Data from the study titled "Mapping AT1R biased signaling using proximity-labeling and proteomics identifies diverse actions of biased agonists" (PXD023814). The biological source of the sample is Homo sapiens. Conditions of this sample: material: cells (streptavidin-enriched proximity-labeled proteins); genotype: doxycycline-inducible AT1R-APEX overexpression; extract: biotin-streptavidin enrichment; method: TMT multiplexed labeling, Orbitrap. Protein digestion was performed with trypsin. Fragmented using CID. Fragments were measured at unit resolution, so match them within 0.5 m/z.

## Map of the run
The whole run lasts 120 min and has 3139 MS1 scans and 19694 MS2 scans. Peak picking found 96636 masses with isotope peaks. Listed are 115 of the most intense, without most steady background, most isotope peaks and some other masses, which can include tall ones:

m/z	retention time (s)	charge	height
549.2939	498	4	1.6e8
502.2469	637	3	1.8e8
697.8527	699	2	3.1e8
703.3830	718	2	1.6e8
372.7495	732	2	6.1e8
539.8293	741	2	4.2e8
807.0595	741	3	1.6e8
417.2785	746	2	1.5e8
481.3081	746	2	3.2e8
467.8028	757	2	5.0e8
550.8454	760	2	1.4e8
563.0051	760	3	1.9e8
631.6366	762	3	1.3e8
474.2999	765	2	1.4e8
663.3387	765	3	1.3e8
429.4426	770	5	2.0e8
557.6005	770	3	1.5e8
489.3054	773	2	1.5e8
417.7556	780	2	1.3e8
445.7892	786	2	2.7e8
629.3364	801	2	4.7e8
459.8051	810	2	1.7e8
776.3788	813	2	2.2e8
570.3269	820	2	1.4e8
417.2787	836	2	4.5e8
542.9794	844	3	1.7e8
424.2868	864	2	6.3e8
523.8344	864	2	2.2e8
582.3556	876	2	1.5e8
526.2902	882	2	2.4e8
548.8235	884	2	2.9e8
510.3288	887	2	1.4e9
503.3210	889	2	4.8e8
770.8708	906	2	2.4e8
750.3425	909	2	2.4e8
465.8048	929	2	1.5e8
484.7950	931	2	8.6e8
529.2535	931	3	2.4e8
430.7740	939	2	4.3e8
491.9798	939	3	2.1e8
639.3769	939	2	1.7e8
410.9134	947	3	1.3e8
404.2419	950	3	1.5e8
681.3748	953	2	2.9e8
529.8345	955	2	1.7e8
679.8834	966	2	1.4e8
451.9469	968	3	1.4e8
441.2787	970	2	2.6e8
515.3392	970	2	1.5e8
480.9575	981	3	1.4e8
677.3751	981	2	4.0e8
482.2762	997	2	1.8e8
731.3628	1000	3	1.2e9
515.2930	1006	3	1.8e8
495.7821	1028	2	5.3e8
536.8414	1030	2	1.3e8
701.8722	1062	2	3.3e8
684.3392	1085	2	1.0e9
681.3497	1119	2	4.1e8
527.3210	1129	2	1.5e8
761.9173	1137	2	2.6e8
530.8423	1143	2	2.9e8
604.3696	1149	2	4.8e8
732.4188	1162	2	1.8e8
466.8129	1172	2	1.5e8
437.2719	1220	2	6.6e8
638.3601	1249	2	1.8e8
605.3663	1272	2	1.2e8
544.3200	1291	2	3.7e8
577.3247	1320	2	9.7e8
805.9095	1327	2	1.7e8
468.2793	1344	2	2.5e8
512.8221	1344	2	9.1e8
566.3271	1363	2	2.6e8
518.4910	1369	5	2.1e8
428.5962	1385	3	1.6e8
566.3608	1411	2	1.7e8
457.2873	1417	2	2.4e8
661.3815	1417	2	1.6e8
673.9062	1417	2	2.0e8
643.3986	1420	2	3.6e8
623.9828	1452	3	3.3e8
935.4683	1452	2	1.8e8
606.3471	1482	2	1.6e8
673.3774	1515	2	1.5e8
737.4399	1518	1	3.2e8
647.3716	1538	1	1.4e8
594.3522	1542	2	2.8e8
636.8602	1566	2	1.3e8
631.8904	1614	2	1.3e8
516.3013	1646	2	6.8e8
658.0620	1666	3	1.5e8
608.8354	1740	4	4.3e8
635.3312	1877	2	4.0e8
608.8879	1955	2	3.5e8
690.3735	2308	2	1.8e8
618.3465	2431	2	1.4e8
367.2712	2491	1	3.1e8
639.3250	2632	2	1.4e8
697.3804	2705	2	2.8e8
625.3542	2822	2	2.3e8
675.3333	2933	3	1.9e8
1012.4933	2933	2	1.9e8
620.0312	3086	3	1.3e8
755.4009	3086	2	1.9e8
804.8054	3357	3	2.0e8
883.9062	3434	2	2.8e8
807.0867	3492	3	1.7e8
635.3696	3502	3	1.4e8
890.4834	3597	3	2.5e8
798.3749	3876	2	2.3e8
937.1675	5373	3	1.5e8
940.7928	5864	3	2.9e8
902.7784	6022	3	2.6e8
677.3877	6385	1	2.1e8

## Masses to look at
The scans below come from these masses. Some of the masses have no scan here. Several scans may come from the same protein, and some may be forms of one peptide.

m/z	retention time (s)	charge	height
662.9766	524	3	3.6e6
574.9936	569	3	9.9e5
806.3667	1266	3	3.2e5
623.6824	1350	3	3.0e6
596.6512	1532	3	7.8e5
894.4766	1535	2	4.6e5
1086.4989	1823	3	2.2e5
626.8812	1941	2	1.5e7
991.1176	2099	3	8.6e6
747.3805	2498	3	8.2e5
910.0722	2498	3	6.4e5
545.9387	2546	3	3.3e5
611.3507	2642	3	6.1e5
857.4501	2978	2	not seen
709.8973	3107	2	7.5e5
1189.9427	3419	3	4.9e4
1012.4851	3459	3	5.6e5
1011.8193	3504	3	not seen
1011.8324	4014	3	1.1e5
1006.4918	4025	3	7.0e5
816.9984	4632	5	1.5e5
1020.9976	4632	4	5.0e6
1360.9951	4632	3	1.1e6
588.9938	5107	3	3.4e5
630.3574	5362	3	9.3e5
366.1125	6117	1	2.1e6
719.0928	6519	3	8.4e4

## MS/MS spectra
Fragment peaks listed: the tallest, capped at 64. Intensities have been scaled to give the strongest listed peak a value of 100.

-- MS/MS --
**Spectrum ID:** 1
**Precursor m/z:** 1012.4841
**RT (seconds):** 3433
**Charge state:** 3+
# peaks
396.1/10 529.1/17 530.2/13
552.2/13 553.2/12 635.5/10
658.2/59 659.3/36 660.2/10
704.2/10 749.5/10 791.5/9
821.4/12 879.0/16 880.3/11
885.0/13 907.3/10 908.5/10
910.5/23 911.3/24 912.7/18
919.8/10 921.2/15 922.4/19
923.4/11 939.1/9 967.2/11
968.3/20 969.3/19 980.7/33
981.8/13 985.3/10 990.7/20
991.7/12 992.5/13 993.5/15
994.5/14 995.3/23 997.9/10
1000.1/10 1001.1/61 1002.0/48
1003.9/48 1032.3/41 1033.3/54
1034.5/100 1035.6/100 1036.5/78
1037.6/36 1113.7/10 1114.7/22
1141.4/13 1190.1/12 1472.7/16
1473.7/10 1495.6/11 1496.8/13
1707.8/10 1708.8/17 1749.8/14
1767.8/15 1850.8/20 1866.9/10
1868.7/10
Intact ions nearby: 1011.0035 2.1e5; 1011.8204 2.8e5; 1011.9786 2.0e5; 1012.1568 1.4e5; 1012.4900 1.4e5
Best hit: [TMT6plex]-TPPPPAMIPM[Oxidation]GPAYN[Deamidated]GYPGGYPGDVDR with an M+2 precursor
Certainty: 60%
Also possible: another sequence or form 40%
Source protein: Lipolysis-stimulated lipoprotein receptor (LSR, Q86X29), if the peptide is right
What each peak is:
mz,ion
658.2,y6
821.4,y7
1032.3,y10
1000.1,y19++
921.2,b7
1034.5,b8
919.8,b16++
992.5,b17-H2O++

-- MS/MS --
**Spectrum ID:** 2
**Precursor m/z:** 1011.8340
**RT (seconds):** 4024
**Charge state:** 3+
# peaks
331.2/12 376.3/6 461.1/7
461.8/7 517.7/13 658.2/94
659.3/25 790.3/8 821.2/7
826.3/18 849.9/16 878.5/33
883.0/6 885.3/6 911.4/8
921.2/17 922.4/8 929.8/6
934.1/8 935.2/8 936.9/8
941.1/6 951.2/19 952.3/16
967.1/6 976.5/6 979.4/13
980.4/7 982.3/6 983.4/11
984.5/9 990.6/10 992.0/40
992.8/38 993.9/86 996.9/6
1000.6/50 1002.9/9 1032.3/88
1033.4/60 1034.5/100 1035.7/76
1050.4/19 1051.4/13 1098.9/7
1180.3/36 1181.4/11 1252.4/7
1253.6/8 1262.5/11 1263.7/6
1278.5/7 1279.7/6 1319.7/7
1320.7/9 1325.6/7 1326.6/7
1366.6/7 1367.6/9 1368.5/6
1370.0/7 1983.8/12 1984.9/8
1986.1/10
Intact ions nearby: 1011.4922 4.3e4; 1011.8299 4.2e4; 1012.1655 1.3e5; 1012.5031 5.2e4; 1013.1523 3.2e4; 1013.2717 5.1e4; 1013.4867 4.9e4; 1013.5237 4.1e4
Best hit: [TMT6plex]-TPPPPAMIPM[Oxidation]GPAYN[Deamidated]GYPGGYPGDVDR
Certainty: 80%
Also possible: [TMT6plex]-TPPPPAMIPM[Oxidation]GPAYNGYPGGYPGDVDR with an M+1 precursor 10%
A deamidated peptide is hard to tell from a heavier isotope of the unmodified one.
Source protein: Lipolysis-stimulated lipoprotein receptor (LSR, Q86X29)
What each peak is, taking the likeliest candidate:
mz,ion
658.2,y6
821.2,y7
935.2,y9
1032.3,y10
1252.4,y12
1367.6,y13
849.9,y16++
1000.6,y19++
331.2,b1
790.3,b6
921.2,b7
461.1,b7++
1034.5,b8
517.7,b8++
1278.5,b10
1050.4,b18++
1983.8,b17-H2O
992.8,b17-H2O++
878.5,y8 or y17++
659.3,y6 13C
922.4,b7 13C
1033.4,y10 13C
1368.5,y13 13C
1984.9,b17-H2O 13C

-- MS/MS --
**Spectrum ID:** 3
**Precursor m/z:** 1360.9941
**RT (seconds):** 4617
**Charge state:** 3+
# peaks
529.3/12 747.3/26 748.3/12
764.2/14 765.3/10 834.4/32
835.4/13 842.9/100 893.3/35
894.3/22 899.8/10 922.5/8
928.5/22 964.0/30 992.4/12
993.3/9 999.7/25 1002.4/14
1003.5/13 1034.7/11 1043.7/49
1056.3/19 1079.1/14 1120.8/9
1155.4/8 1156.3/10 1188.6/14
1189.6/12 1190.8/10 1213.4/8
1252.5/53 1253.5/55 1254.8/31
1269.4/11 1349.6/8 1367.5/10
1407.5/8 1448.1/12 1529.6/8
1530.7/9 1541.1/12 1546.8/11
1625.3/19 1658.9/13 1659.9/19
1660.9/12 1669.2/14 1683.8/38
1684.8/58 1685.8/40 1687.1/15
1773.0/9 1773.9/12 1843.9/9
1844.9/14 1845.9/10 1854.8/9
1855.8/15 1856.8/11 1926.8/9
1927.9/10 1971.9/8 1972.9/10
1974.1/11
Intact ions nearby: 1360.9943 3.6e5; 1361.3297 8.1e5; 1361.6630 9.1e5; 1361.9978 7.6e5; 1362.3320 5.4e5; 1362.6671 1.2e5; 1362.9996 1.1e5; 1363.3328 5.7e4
Best hit: [TMT6plex]-IADAFSPASVDNQLNAQLAAGNPGYNPYVEC[Carbamidomethyl]QDSVR
Certainty: 99%
Source protein: Lipolysis-stimulated lipoprotein receptor (LSR, Q86X29)
What each peak is:
mz,ion
764.2,y6
893.3,y7
992.4,y8
1155.4,y9
1252.5,y10
1529.6,y12
1683.8,y14
1854.8,y16
529.3,b3
834.4,b6
1002.4,b8
1188.6,b10
1658.9,b14
1773.0,b15
1843.9,b16
922.5,b16++
1971.9,b17
747.3,b5 or y6-NH3
835.4,b6 13C
894.3,y7 13C
993.3,y8 13C
1189.6,b10 13C
1530.7,y12 13C
1972.9,b17 13C

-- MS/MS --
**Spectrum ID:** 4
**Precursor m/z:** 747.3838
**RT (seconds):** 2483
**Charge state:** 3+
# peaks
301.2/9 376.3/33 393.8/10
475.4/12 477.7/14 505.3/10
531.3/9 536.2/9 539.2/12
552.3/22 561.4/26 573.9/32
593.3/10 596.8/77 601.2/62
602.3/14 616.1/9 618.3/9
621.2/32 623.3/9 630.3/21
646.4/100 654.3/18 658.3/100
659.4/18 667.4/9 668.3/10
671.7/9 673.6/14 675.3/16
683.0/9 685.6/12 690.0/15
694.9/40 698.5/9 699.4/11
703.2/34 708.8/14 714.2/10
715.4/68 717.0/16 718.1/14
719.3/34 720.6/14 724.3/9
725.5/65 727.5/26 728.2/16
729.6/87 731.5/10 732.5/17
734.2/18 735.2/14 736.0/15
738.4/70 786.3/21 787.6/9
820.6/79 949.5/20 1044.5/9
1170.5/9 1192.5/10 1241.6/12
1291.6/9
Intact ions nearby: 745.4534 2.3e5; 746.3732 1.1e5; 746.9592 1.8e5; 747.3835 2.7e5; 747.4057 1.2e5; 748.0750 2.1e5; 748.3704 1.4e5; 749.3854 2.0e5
Best hit: [TMT6plex]-MEEAC[Carbamidomethyl]GTIAVYQGPQK[TMT6plex]
Certainty: 99%
Source protein: Ras GTPase-activating protein 2 (RASA2, Q15283)
What each peak is:
mz,ion
376.3,y1
601.2,y3
658.3,y4
786.3,y5
393.8,y5++
949.5,y6
475.4,y6++
667.4,y10++
561.4,b8++
1192.5,b9
596.8,b9++
1291.6,b10
646.4,b10++
820.6,b13++
602.3,y3 13C
659.4,y4 13C

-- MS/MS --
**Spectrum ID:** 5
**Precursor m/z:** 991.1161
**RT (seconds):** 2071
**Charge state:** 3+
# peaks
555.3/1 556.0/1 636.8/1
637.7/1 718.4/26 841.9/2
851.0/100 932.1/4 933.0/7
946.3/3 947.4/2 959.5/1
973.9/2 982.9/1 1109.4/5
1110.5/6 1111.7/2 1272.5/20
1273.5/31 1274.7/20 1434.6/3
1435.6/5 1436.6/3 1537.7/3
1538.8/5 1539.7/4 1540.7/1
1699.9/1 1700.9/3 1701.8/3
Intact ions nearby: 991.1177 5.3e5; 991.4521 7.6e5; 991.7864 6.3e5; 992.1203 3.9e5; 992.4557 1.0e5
Best hit: [TMT6plex]-EEEEEAYYPPAPPPYSETDSQASR
Certainty: 60%
Also possible: another sequence or form 40%
Source protein: Lipolysis-stimulated lipoprotein receptor (LSR, Q86X29), if the peptide is right
What each peak is:
mz,ion
1434.6,y13
932.1,y17++
946.3,b6
1109.4,b7
1272.5,b8
1537.7,b11
947.4,b6 13C

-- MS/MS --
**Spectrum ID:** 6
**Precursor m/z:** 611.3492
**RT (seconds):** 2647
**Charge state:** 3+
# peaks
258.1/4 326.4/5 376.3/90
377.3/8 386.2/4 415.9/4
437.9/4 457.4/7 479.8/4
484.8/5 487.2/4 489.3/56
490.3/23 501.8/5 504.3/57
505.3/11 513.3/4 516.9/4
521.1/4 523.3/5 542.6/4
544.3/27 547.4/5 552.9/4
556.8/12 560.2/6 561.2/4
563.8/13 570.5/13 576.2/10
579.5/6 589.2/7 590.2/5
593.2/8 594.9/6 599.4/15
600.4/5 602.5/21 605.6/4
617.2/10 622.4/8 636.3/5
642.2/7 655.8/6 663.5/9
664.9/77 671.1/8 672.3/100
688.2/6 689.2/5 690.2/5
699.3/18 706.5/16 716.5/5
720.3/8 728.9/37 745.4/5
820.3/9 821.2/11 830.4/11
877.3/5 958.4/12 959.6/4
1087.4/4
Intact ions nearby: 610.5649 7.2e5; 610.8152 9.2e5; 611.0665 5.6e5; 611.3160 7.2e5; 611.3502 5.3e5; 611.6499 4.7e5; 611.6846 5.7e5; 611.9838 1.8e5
Best hit: [TMT6plex]-QVLEMQEQLQK[TMT6plex]
Certainty: 99%
Source protein: V-type proton ATPase 116 kDa subunit a 2 (ATP6V0A2, Q9Y487)
What each peak is:
mz,ion
376.3,y1
504.3,y2
617.2,y3
745.4,y4
437.9,y5++
501.8,y6++
457.4,b2
570.5,b3
699.3,b4
830.4,b5
415.9,b5++
958.4,b6
479.8,b6++
544.3,b7++
664.9,b9++
728.9,b10++
487.2,y2-NH3
599.4,b8-H2O++ or y3-H2O
377.3,y1 13C
505.3,y2 13C
959.6,b6 13C

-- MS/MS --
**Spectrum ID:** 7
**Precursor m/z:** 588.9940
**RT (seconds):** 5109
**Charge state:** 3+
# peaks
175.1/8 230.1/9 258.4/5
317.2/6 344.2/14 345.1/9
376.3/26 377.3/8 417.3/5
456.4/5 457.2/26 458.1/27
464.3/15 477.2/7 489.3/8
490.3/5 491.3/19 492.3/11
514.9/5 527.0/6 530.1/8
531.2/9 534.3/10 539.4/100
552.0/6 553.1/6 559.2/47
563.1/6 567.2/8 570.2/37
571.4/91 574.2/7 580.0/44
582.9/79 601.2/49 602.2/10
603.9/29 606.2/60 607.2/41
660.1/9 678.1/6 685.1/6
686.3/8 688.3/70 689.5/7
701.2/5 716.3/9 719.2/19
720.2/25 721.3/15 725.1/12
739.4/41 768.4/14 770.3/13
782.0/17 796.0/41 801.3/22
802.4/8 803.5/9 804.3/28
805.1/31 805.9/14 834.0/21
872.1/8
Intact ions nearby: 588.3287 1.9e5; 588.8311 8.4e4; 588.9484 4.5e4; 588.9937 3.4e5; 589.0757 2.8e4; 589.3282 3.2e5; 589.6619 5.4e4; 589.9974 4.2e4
Best hit: [TMT6plex]-SLEELLLDANQLR + a sodium ion in place of a proton (+21.982 Da) (site open)
Certainty: 90%
Source protein: Protein scribble homolog (SCRIB, Q14160) (or a close relative)
What each peak is:
mz,ion
175.1,y1
530.1,y4
601.2,y5
539.4,y9++
603.9,y10++
725.1,y12++
317.2,b1
559.2,b3
688.3,b4
801.3,b5
458.1,b6++
739.4,b11++
796.0,b12++
417.3,y7-H2O++
531.2,a3
602.2,y5 13C
689.5,b4 13C
802.4,b5 13C

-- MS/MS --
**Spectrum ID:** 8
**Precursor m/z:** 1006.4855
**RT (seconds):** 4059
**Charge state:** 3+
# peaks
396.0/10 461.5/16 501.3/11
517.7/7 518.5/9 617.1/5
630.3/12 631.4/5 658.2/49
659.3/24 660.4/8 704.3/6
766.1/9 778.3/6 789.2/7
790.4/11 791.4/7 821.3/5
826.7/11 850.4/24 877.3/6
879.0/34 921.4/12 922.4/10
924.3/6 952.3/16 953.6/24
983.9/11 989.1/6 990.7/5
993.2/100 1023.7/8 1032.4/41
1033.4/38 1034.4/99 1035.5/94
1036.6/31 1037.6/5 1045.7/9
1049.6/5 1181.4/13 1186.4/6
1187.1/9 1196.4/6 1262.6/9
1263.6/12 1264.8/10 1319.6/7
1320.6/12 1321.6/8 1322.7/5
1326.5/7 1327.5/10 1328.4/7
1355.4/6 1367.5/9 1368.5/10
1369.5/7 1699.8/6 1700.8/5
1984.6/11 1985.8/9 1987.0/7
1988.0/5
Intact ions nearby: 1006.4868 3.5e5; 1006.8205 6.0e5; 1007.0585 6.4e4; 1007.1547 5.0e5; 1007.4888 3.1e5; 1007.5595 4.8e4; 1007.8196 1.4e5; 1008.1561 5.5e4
Best hit: [TMT6plex]-TPPPPAMIPMGPAYN[Deamidated]GYPGGYPGDVDR
Certainty: 55%
Also possible: another sequence or form 45%
Source protein: Lipolysis-stimulated lipoprotein receptor (LSR, Q86X29), if the peptide is right
What each peak is:
mz,ion
658.2,y6
821.3,y7
1032.4,y10
1367.5,y13
766.1,y14++
850.4,y16++
790.4,b6
921.4,b7
1034.4,b8
517.7,b8++
1262.6,b10
1319.6,b11
993.2,b17++
983.9,y19-NH3++ or y19-H2O++
659.3,y6 13C
791.4,b6 13C

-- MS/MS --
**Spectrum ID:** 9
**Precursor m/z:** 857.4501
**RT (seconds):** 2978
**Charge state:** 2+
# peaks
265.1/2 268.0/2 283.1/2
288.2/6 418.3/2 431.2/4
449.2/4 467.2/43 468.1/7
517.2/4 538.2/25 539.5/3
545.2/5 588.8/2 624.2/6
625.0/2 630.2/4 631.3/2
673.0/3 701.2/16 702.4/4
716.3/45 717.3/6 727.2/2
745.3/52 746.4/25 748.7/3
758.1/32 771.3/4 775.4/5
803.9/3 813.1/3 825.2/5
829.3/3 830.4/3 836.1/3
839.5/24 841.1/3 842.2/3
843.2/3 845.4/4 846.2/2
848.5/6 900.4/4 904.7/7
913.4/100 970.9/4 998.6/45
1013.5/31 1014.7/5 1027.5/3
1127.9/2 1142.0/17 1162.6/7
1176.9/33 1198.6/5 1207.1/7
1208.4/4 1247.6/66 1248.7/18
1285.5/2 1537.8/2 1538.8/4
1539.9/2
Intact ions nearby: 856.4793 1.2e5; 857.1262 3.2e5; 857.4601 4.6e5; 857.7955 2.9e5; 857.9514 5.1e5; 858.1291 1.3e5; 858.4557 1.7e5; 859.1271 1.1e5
Best hit: [TMT6plex]-AATSGVPSIYAPSTY
Certainty: 99%
Source protein: Lipolysis-stimulated lipoprotein receptor (LSR, Q86X29)
What each peak is:
mz,ion
283.1,y2
467.2,y4
538.2,y5
701.2,y6
998.6,y9
716.3,b6
900.4,b8
1013.5,b9
1247.6,b11
265.1,y2-H2O
449.2,y4-H2O
848.5,prec-H2O++
468.1,y4 13C
702.4,y6 13C
717.3,b6 13C
1014.7,b9 13C
1248.7,b11 13C

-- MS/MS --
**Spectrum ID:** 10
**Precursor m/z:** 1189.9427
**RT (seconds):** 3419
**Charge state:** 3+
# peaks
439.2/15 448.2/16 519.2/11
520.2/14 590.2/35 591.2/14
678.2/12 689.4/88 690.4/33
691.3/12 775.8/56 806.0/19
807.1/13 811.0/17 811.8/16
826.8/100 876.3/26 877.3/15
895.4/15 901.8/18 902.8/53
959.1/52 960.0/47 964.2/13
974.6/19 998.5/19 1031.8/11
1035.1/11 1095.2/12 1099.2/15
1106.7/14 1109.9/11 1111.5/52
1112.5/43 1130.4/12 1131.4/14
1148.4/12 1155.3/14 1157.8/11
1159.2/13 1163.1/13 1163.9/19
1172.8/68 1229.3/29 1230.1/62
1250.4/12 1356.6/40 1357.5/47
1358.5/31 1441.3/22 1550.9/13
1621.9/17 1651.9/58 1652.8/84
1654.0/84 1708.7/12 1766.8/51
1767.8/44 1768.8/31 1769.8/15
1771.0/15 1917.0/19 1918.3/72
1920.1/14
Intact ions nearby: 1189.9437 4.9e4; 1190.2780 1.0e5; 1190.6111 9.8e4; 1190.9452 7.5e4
Best hit: [TMT6plex]-AFAAVPTSHPPEDAPAQPPTPGPAASPEQLSFR
Certainty: 90%
Source protein: Protein scribble homolog (SCRIB, Q14160)
What each peak is:
mz,ion
876.3,y7
1356.6,y13
1651.9,y16
826.8,y16++
1229.3,y24++
448.2,b2
519.2,b3
590.2,b4
689.4,b5
1111.5,b9
775.8,b13++
811.0,b14++
895.4,b16++
1917.0,b17
959.1,b17++
1106.7,b20++
1155.3,b21++
998.5,b18-H2O++
974.6,b8 or y19++
591.2,b4 13C
690.4,b5 13C
877.3,y7 13C
1112.5,b9 13C

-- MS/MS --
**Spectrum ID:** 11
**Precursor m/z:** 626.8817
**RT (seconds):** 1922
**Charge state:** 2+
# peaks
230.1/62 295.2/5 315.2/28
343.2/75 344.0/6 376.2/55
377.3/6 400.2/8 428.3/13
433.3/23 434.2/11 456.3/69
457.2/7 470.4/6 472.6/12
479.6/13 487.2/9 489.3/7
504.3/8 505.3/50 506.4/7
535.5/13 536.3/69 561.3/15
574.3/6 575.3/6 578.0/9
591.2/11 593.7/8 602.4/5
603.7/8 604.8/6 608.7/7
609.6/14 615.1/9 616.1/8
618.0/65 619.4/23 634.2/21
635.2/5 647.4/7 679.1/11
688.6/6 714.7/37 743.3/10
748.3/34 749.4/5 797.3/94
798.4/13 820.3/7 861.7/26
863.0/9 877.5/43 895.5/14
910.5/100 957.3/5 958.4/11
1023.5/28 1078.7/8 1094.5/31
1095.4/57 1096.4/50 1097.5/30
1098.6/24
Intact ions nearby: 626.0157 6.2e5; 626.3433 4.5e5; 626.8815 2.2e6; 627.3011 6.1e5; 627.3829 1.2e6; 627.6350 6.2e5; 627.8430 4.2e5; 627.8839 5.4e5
Best hit: no peptide assigned

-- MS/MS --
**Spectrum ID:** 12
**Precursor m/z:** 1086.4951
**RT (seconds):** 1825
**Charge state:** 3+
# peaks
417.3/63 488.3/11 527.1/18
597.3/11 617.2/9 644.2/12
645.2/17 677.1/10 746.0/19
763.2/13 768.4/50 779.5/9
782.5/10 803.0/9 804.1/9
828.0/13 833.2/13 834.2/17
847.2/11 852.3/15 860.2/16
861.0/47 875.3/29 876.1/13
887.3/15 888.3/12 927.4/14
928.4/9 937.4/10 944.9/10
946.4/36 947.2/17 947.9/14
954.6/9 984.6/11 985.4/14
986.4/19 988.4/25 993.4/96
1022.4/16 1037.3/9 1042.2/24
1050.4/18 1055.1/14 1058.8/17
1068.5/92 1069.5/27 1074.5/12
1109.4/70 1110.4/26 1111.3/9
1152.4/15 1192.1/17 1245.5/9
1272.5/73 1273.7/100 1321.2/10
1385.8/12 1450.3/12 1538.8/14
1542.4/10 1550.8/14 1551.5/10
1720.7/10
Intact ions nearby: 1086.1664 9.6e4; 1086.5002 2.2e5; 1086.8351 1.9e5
Best hit: [TMT6plex]-EEEEEAYYPPAPPPYSETDSQ[Deamidated]ASRER
Certainty: 80%
Also possible: another sequence or form 20%
Source protein: Lipolysis-stimulated lipoprotein receptor (LSR, Q86X29), if the peptide is right
What each peak is:
mz,ion
834.2,y7
1050.4,y9
1720.7,y15
861.0,y15++
944.9,y17++
993.4,y18++
1192.1,y21++
1321.2,y23++
1385.8,y24++
1450.3,y25++
488.3,b2
617.2,b3
875.3,b5
946.4,b6
1109.4,b7
1272.5,b8
1542.4,b25++
876.1,b5 13C
947.2,b6 13C
1110.4,b7 13C

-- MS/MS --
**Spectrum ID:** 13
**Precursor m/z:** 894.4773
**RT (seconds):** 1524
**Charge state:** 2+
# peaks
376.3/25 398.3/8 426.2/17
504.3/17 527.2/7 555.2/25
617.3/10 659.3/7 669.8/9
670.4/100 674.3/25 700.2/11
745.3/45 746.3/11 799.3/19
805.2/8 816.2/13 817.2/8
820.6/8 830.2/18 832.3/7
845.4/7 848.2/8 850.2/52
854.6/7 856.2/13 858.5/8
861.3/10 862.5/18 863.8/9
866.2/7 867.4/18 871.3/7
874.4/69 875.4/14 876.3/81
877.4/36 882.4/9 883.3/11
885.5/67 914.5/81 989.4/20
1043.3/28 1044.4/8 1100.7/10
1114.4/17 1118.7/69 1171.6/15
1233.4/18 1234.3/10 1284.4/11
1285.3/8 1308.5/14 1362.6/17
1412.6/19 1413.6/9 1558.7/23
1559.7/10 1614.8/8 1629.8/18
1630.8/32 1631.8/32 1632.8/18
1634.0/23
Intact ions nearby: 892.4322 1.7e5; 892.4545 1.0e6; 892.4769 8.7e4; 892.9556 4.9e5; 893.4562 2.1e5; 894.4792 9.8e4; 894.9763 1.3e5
Best hit: [TMT6plex]-PVEDEDEAGLQK[TMT6plex]
Certainty: 99%
Source protein: Protocadherin-1 (PCDH1, Q08174)
What each peak is:
mz,ion
376.3,y1
504.3,y2
617.3,y3
674.3,y4
745.3,y5
874.4,y6
989.4,y7
1118.7,y8
1233.4,y9
1362.6,y10
426.2,b2
555.2,b3
670.4,b4
799.3,b5
914.5,b6
1043.3,b7
1114.4,b8
1171.6,b9
1284.4,b10
1412.6,b11
398.3,a2
527.2,a3
885.5,prec-H2O++
746.3,y5 13C
875.4,y6 13C
1044.4,b7 13C
1234.3,y9 13C
1285.3,b10 13C
1413.6,b11 13C

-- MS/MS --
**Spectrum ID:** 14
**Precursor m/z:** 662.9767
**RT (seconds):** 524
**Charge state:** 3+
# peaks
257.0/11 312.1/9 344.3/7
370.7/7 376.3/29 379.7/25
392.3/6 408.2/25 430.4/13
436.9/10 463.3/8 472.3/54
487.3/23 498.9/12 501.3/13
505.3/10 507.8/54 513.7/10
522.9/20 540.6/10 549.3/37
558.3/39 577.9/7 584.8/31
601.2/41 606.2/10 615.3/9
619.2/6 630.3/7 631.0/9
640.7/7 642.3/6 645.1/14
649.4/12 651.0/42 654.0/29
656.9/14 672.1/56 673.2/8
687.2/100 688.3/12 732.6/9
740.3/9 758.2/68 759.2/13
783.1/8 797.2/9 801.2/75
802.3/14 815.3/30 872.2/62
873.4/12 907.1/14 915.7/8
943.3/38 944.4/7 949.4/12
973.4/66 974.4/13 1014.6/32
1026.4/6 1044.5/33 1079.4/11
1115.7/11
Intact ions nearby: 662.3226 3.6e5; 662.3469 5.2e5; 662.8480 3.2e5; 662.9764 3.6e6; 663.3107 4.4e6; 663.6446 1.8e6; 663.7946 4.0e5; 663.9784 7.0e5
Best hit: [TMT6plex]-AEAGEAGQATAEAEC[Carbamidomethyl]HR
Certainty: 99%
Source protein: Probable bifunctional dTTP/UTP pyrophosphatase/methyltransferase protein (ASMTL, O95671)
What each peak is:
mz,ion
312.1,y2
601.2,y4
672.1,y5
801.2,y6
872.2,y7
436.9,y7++
973.4,y8
487.3,y8++
1044.5,y9
522.9,y9++
615.3,y11++
651.0,y12++
501.3,b3
687.2,b5
379.7,b6++
815.3,b7
943.3,b8
472.3,b8++
507.8,b9++
558.3,b10++
907.1,b16++
1026.4,y9-H2O
577.9,y10-H2O++
606.2,y11-H2O++
740.3,b6-H2O
463.3,b8-H2O++
549.3,b10-H2O++
584.8,b11-H2O++
649.4,b12-H2O++
513.7,y9-H2O++ or y15-H2O+++
758.2,b6 or b14++
656.9,prec-H2O+++
673.2,y5 13C
688.3,b5 13C
802.3,y6 13C
873.4,y7 13C
944.4,b8 13C
974.4,y8 13C

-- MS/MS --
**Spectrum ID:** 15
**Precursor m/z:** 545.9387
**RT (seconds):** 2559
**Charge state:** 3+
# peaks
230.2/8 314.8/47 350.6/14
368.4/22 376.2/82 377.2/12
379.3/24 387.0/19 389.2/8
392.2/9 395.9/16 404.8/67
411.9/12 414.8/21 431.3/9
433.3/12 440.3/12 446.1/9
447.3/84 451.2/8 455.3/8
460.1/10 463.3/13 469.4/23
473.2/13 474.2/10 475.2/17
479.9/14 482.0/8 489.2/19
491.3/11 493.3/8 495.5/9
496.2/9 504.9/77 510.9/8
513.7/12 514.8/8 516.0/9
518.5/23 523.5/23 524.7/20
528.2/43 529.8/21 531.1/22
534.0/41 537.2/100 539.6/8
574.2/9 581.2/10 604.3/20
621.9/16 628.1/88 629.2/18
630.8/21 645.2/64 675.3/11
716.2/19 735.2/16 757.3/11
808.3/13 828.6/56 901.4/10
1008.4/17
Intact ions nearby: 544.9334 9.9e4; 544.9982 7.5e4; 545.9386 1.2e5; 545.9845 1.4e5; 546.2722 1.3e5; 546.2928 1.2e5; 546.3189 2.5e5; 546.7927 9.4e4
Best hit: [TMT6plex]-FNLMSDAPGDSPR
Certainty: 99%
Source protein: Protocadherin-1 (PCDH1, Q08174)
What each peak is:
mz,ion
531.1,y5
628.1,y6
314.8,y6++
350.6,y7++
901.4,y9
451.2,y9++
491.3,b2
604.3,b3
735.2,b4
469.4,b6++
1008.4,b7
504.9,b7++
473.2,b2-H2O
463.3,a2
629.2,y6 13C

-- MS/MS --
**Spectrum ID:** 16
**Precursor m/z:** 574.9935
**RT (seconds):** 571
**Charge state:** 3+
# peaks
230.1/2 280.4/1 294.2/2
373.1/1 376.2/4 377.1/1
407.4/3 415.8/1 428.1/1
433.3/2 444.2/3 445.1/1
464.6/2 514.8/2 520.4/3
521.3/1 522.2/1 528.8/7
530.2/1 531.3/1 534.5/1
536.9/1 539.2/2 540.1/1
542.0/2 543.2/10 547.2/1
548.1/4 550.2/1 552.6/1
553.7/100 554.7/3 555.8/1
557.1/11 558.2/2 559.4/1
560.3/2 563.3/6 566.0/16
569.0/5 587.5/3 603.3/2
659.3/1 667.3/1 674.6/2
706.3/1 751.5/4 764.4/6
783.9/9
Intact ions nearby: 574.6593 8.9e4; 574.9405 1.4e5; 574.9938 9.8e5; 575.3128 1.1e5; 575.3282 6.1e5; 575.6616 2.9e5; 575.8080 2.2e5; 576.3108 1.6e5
Best hit: [TMT6plex]-K[TMT6plex]PENEM[Oxidation]SGK[TMT6plex]
Certainty: 90%
Source protein: LIM and calponin homology domains-containing protein 1 (LIMCH1, Q9UPQ0)
What each peak is:
mz,ion
376.2,y1
433.3,y2
587.5,b1
407.4,b3++
464.6,b4++
528.8,b5++
674.6,b8++
377.1,y1 13C

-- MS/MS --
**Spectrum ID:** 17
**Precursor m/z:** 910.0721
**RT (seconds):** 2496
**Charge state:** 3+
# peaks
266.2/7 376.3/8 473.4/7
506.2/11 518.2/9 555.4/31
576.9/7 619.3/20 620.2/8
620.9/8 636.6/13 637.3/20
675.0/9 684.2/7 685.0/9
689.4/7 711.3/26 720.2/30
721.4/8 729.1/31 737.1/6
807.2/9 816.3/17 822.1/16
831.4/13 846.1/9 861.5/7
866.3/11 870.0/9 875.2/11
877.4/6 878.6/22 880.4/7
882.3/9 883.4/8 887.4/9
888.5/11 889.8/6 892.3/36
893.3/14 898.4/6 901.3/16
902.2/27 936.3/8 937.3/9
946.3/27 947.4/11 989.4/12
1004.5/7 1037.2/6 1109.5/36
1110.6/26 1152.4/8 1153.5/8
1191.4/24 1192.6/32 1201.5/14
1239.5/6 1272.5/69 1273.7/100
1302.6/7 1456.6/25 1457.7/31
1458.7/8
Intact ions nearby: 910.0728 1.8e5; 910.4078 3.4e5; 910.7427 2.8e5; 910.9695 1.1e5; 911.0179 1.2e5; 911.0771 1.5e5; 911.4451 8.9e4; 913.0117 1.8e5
Best hit: [TMT6plex]-EEEEEAYYPPAPPPYSETDSQA
Certainty: 90%
Source protein: Lipolysis-stimulated lipoprotein receptor (LSR, Q86X29)
What each peak is:
mz,ion
737.1,y7
1191.4,y11
1456.6,y14
875.2,b5
946.3,b6
1109.5,b7
555.4,b7++
1272.5,b8
866.3,b13++
720.2,y7-NH3
882.3,y8-H2O
947.4,b6 13C
1110.6,b7 13C

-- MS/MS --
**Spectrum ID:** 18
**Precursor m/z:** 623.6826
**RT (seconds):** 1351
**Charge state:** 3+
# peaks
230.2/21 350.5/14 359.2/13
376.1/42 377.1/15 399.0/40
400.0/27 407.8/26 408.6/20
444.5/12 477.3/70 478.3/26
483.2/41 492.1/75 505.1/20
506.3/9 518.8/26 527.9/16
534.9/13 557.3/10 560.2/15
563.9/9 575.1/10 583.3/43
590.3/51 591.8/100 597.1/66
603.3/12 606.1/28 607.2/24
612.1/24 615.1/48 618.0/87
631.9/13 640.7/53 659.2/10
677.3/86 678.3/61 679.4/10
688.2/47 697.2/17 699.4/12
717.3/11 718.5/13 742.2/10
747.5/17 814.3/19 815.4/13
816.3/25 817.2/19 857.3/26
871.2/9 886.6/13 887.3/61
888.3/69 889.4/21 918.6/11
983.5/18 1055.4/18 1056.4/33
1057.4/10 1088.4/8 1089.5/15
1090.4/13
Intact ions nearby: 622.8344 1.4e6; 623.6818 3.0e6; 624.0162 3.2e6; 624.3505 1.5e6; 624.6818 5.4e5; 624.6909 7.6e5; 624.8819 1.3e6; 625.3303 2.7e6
Best hit: [TMT6plex]-EC[Carbamidomethyl]PTVAPAHSLTK[TMT6plex]
Certainty: 99%
Source protein: LIM and calponin homology domains-containing protein 1 (LIMCH1, Q9UPQ0)
What each peak is:
mz,ion
376.1,y1
477.3,y2
590.3,y3
677.3,y4
814.3,y5
407.8,y5++
717.3,b4
816.3,b5
887.3,b6
1055.4,b8
597.1,b9++
640.7,b10++
697.2,b11++
747.5,b12++ or y12-NH3++
377.1,y1 13C
478.3,y2 13C

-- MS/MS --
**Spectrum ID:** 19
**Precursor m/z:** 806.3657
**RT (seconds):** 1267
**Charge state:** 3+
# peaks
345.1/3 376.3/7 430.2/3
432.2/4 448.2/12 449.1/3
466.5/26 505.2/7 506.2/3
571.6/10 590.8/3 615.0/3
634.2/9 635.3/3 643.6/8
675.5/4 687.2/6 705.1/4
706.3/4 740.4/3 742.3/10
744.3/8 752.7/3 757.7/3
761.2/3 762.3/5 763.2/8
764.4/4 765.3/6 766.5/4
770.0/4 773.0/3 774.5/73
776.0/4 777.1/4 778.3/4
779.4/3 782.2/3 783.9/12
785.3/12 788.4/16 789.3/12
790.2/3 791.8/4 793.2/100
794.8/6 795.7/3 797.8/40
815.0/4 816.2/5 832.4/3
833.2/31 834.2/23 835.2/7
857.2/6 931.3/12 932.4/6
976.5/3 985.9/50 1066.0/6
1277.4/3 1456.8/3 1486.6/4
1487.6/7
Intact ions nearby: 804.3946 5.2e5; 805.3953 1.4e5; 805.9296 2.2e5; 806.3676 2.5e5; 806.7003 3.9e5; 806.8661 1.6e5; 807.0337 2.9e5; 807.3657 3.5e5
Best hit: SEAC[Carbamidomethyl]PC[Carbamidomethyl]QPDSGSPLPAEEEK[TMT6plex]
Certainty: 99%
Source protein: Protein scribble homolog (SCRIB, Q14160)
What each peak is:
mz,ion
376.3,y1
505.2,y2
634.2,y3
763.2,y4
931.3,y6
466.5,y6++
571.6,y8++
1487.6,y12
793.2,y13++
985.9,y16++
448.2,b4
705.1,b6
833.2,b7
1486.6,b14
816.2,b7-NH3
449.1,b4 13C
635.3,y3 13C
764.4,y4 13C
932.4,y6 13C

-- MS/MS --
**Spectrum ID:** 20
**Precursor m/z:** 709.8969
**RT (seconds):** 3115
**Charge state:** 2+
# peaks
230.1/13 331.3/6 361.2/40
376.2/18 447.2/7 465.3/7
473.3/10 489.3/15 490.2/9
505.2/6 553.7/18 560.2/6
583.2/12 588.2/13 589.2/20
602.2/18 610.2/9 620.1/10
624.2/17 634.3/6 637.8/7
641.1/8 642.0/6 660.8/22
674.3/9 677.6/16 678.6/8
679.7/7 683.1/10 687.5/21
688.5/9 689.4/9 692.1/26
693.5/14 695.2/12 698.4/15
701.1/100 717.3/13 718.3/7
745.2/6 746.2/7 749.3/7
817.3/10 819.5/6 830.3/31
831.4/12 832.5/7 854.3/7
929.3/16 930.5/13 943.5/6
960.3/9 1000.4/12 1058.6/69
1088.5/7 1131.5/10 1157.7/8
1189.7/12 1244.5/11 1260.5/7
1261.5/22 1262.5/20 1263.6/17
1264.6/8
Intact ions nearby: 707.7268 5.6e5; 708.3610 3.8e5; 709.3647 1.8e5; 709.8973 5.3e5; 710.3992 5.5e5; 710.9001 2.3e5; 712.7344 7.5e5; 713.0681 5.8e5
Best hit: [TMT6plex]-MQLVELDVSR
Certainty: 99%
Source protein: Protein scribble homolog (SCRIB, Q14160) (or a close relative)
What each peak is:
mz,ion
589.2,y5
817.3,y7
930.5,y8
1058.6,y9
489.3,b2
602.2,b3
830.3,b5
943.5,b6
1157.7,b8
361.2,y3 or b1
701.1,prec-H2O++
831.4,b5 13C

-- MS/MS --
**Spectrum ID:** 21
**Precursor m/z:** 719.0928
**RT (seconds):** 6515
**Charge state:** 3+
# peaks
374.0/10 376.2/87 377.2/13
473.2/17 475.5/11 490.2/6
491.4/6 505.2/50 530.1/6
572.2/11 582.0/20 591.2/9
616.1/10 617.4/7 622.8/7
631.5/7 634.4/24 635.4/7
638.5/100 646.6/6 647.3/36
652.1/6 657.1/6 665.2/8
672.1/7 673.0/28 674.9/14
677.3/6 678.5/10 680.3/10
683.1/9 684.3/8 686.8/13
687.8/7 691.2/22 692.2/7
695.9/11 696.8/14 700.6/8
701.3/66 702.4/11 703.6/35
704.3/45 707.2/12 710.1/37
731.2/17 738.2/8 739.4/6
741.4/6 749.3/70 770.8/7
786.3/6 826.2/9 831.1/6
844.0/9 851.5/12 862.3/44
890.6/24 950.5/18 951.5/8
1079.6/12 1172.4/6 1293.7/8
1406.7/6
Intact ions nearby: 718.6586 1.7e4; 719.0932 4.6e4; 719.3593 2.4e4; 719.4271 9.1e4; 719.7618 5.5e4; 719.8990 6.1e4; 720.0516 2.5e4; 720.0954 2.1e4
Best hit: [TMT6plex]-PGAGLLLVETLLDEEK[TMT6plex]
Certainty: 99%
Source protein: Probable bifunctional dTTP/UTP pyrophosphatase/methyltransferase protein (ASMTL, O95671)
What each peak is:
mz,ion
376.2,y1
505.2,y2
634.4,y3
749.3,y4
862.3,y5
851.5,b7
950.5,b8
1079.6,b9
591.2,b10++
1293.7,b11
647.3,b11++
1406.7,b12
704.3,b12++
826.2,b14++
890.6,b15++
582.0,b10-H2O++
638.5,b11-H2O++
377.2,y1 13C
635.4,y3 13C
951.5,b8 13C

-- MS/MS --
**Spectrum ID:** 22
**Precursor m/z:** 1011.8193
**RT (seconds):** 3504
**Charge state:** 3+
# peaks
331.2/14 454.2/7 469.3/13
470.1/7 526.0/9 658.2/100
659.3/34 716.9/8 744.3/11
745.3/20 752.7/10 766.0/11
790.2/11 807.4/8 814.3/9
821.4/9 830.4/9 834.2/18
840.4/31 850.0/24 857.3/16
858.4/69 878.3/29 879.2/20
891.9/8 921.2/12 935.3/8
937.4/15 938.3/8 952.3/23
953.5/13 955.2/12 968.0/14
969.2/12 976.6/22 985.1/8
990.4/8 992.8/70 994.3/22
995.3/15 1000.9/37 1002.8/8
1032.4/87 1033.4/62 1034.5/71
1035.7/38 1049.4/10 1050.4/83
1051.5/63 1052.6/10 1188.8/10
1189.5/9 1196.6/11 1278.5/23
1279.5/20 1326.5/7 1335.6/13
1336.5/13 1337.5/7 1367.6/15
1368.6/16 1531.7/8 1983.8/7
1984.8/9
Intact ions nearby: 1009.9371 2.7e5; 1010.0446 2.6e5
Best hit: [TMT6plex]-TPPPPAM[Oxidation]IPMGPAYN[Deamidated]GYPGGYPGDVDR
Certainty: 30%
Also possible: another sequence or form 70%
Source protein: Lipolysis-stimulated lipoprotein receptor (LSR, Q86X29), if the peptide is right
What each peak is:
mz,ion
658.2,y6
821.4,y7
878.3,y8
935.3,y9
1032.4,y10
1367.6,y13
766.0,y14++
850.0,y16++
1983.8,y19
992.8,y19++
1049.4,y20++
331.2,b1
790.2,b6
937.4,b7
469.3,b7++
1278.5,b10
1335.6,b11
716.9,b12++
752.7,b13++
834.2,b14++
891.9,b15++
1188.8,b21++
1984.8,b17-NH3
1050.4,b8 or b18++
659.3,y6 13C
879.2,y8 13C
938.3,b7 13C
1033.4,y10 13C
1279.5,b10 13C
1336.5,b11 13C
1368.6,y13 13C

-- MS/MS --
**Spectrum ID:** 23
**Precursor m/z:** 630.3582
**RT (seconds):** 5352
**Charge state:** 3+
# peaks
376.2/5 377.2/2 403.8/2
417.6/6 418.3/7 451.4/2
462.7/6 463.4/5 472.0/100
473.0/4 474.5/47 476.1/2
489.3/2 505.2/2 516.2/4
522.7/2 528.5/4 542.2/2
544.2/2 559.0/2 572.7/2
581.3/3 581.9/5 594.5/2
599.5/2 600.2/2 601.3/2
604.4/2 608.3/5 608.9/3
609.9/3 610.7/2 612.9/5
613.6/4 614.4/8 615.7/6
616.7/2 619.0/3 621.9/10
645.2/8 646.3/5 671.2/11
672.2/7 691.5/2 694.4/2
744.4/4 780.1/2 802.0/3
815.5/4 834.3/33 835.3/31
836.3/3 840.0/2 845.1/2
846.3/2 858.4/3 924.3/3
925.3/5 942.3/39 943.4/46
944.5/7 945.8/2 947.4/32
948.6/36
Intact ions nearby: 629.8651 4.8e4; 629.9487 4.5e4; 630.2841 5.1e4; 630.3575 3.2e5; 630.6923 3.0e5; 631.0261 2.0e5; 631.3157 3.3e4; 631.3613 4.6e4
Best hit: [TMT6plex]-IAAADYIPTVEDILR
Certainty: 99%
Source protein: Guanine nucleotide-binding protein G(z) subunit alpha (GNAZ, P19086)
What each peak is:
mz,ion
516.2,y4
645.2,y5
744.4,y6
942.3,y8
472.0,y8++
671.2,b5
834.3,b6
947.4,b7
474.5,b7++

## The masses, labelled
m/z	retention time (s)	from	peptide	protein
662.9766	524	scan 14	[TMT6plex]-AEAGEAGQATAEAEC[Carbamidomethyl]HR	ASMTL
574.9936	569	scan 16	[TMT6plex]-K[TMT6plex]PENEM[Oxidation]SGK[TMT6plex]	LIMCH1
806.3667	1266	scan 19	SEAC[Carbamidomethyl]PC[Carbamidomethyl]QPDSGSPLPAEEEK[TMT6plex]	SCRIB
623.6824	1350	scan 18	[TMT6plex]-EC[Carbamidomethyl]PTVAPAHSLTK[TMT6plex]	LIMCH1
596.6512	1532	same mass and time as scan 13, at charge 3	[TMT6plex]-PVEDEDEAGLQK[TMT6plex]	PCDH1
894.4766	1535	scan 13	[TMT6plex]-PVEDEDEAGLQK[TMT6plex]	PCDH1
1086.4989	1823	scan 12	[TMT6plex]-EEEEEAYYPPAPPPYSETDSQ[Deamidated]ASRER (uncertain)	LSR, if the peptide is right
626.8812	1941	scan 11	unknown	-
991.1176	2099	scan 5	[TMT6plex]-EEEEEAYYPPAPPPYSETDSQASR (uncertain)	LSR, if the peptide is right
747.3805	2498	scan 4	[TMT6plex]-MEEAC[Carbamidomethyl]GTIAVYQGPQK[TMT6plex]	RASA2
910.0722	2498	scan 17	[TMT6plex]-EEEEEAYYPPAPPPYSETDSQA	LSR
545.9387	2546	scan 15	[TMT6plex]-FNLMSDAPGDSPR	PCDH1
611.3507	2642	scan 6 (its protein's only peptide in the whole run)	[TMT6plex]-QVLEMQEQLQK[TMT6plex]	ATP6V0A2 (rests on one peptide)
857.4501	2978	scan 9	[TMT6plex]-AATSGVPSIYAPSTY	LSR
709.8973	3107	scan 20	[TMT6plex]-MQLVELDVSR	SCRIB (or a close relative)
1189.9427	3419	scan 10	[TMT6plex]-AFAAVPTSHPPEDAPAQPPTPGPAASPEQLSFR	SCRIB
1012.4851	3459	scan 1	[TMT6plex]-TPPPPAMIPM[Oxidation]GPAYN[Deamidated]GYPGGYPGDVDR with an M+2 precursor (uncertain)	LSR, if the peptide is right
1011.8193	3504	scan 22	[TMT6plex]-TPPPPAM[Oxidation]IPMGPAYN[Deamidated]GYPGGYPGDVDR (only a guess)	LSR, if the peptide is right
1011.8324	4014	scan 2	[TMT6plex]-TPPPPAMIPM[Oxidation]GPAYN[Deamidated]GYPGGYPGDVDR (uncertain)	LSR
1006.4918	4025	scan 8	[TMT6plex]-TPPPPAMIPMGPAYN[Deamidated]GYPGGYPGDVDR (uncertain)	LSR, if the peptide is right
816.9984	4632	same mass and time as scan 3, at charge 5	[TMT6plex]-IADAFSPASVDNQLNAQLAAGNPGYNPYVEC[Carbamidomethyl]QDSVR	LSR
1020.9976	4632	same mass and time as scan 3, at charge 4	[TMT6plex]-IADAFSPASVDNQLNAQLAAGNPGYNPYVEC[Carbamidomethyl]QDSVR	LSR
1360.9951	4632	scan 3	[TMT6plex]-IADAFSPASVDNQLNAQLAAGNPGYNPYVEC[Carbamidomethyl]QDSVR	LSR
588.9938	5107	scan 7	[TMT6plex]-SLEELLLDANQLR plus a sodium ion in place of a proton (+21.982 Da), site not determined	SCRIB (or a close relative)
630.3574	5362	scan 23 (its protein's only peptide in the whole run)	[TMT6plex]-IAAADYIPTVEDILR	GNAZ (rests on one peptide)
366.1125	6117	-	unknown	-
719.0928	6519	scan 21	[TMT6plex]-PGAGLLLVETLLDEEK[TMT6plex]	ASMTL

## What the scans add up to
- Scans 2, 3, 9 and 17: 4 peptides of Lipolysis-stimulated lipoprotein receptor (LSR, Q86X29). These scans cover residues 136-171, 314-328, 336-362 and 609-630 of its 649 residues. Scans 1, 5, 8, 12 and 22 may belong here too.
- Scans 7, 10, 19 and 20: 4 peptides of Protein scribble homolog (SCRIB, Q14160). These scans cover residues 37-49, 82-91, 493-512 and 1323-1355 of its 1655 residues. 2 of the peptides could also come from a close relative.
- Scans 13 and 15: 2 peptides of Protocadherin-1 (PCDH1, Q08174). These scans cover residues 924-935 and 939-951 of its 1060 residues.
- Scans 14 and 21: 2 peptides of Probable bifunctional dTTP/UTP pyrophosphatase/methyltransferase protein (ASMTL, O95671). These scans cover residues 260-276 and 548-563 of its 621 residues.
- Scans 16 and 18: 2 peptides of LIM and calponin homology domains-containing protein 1 (LIMCH1, Q9UPQ0). These scans cover residues 576-588 and 696-704 of its 1083 residues.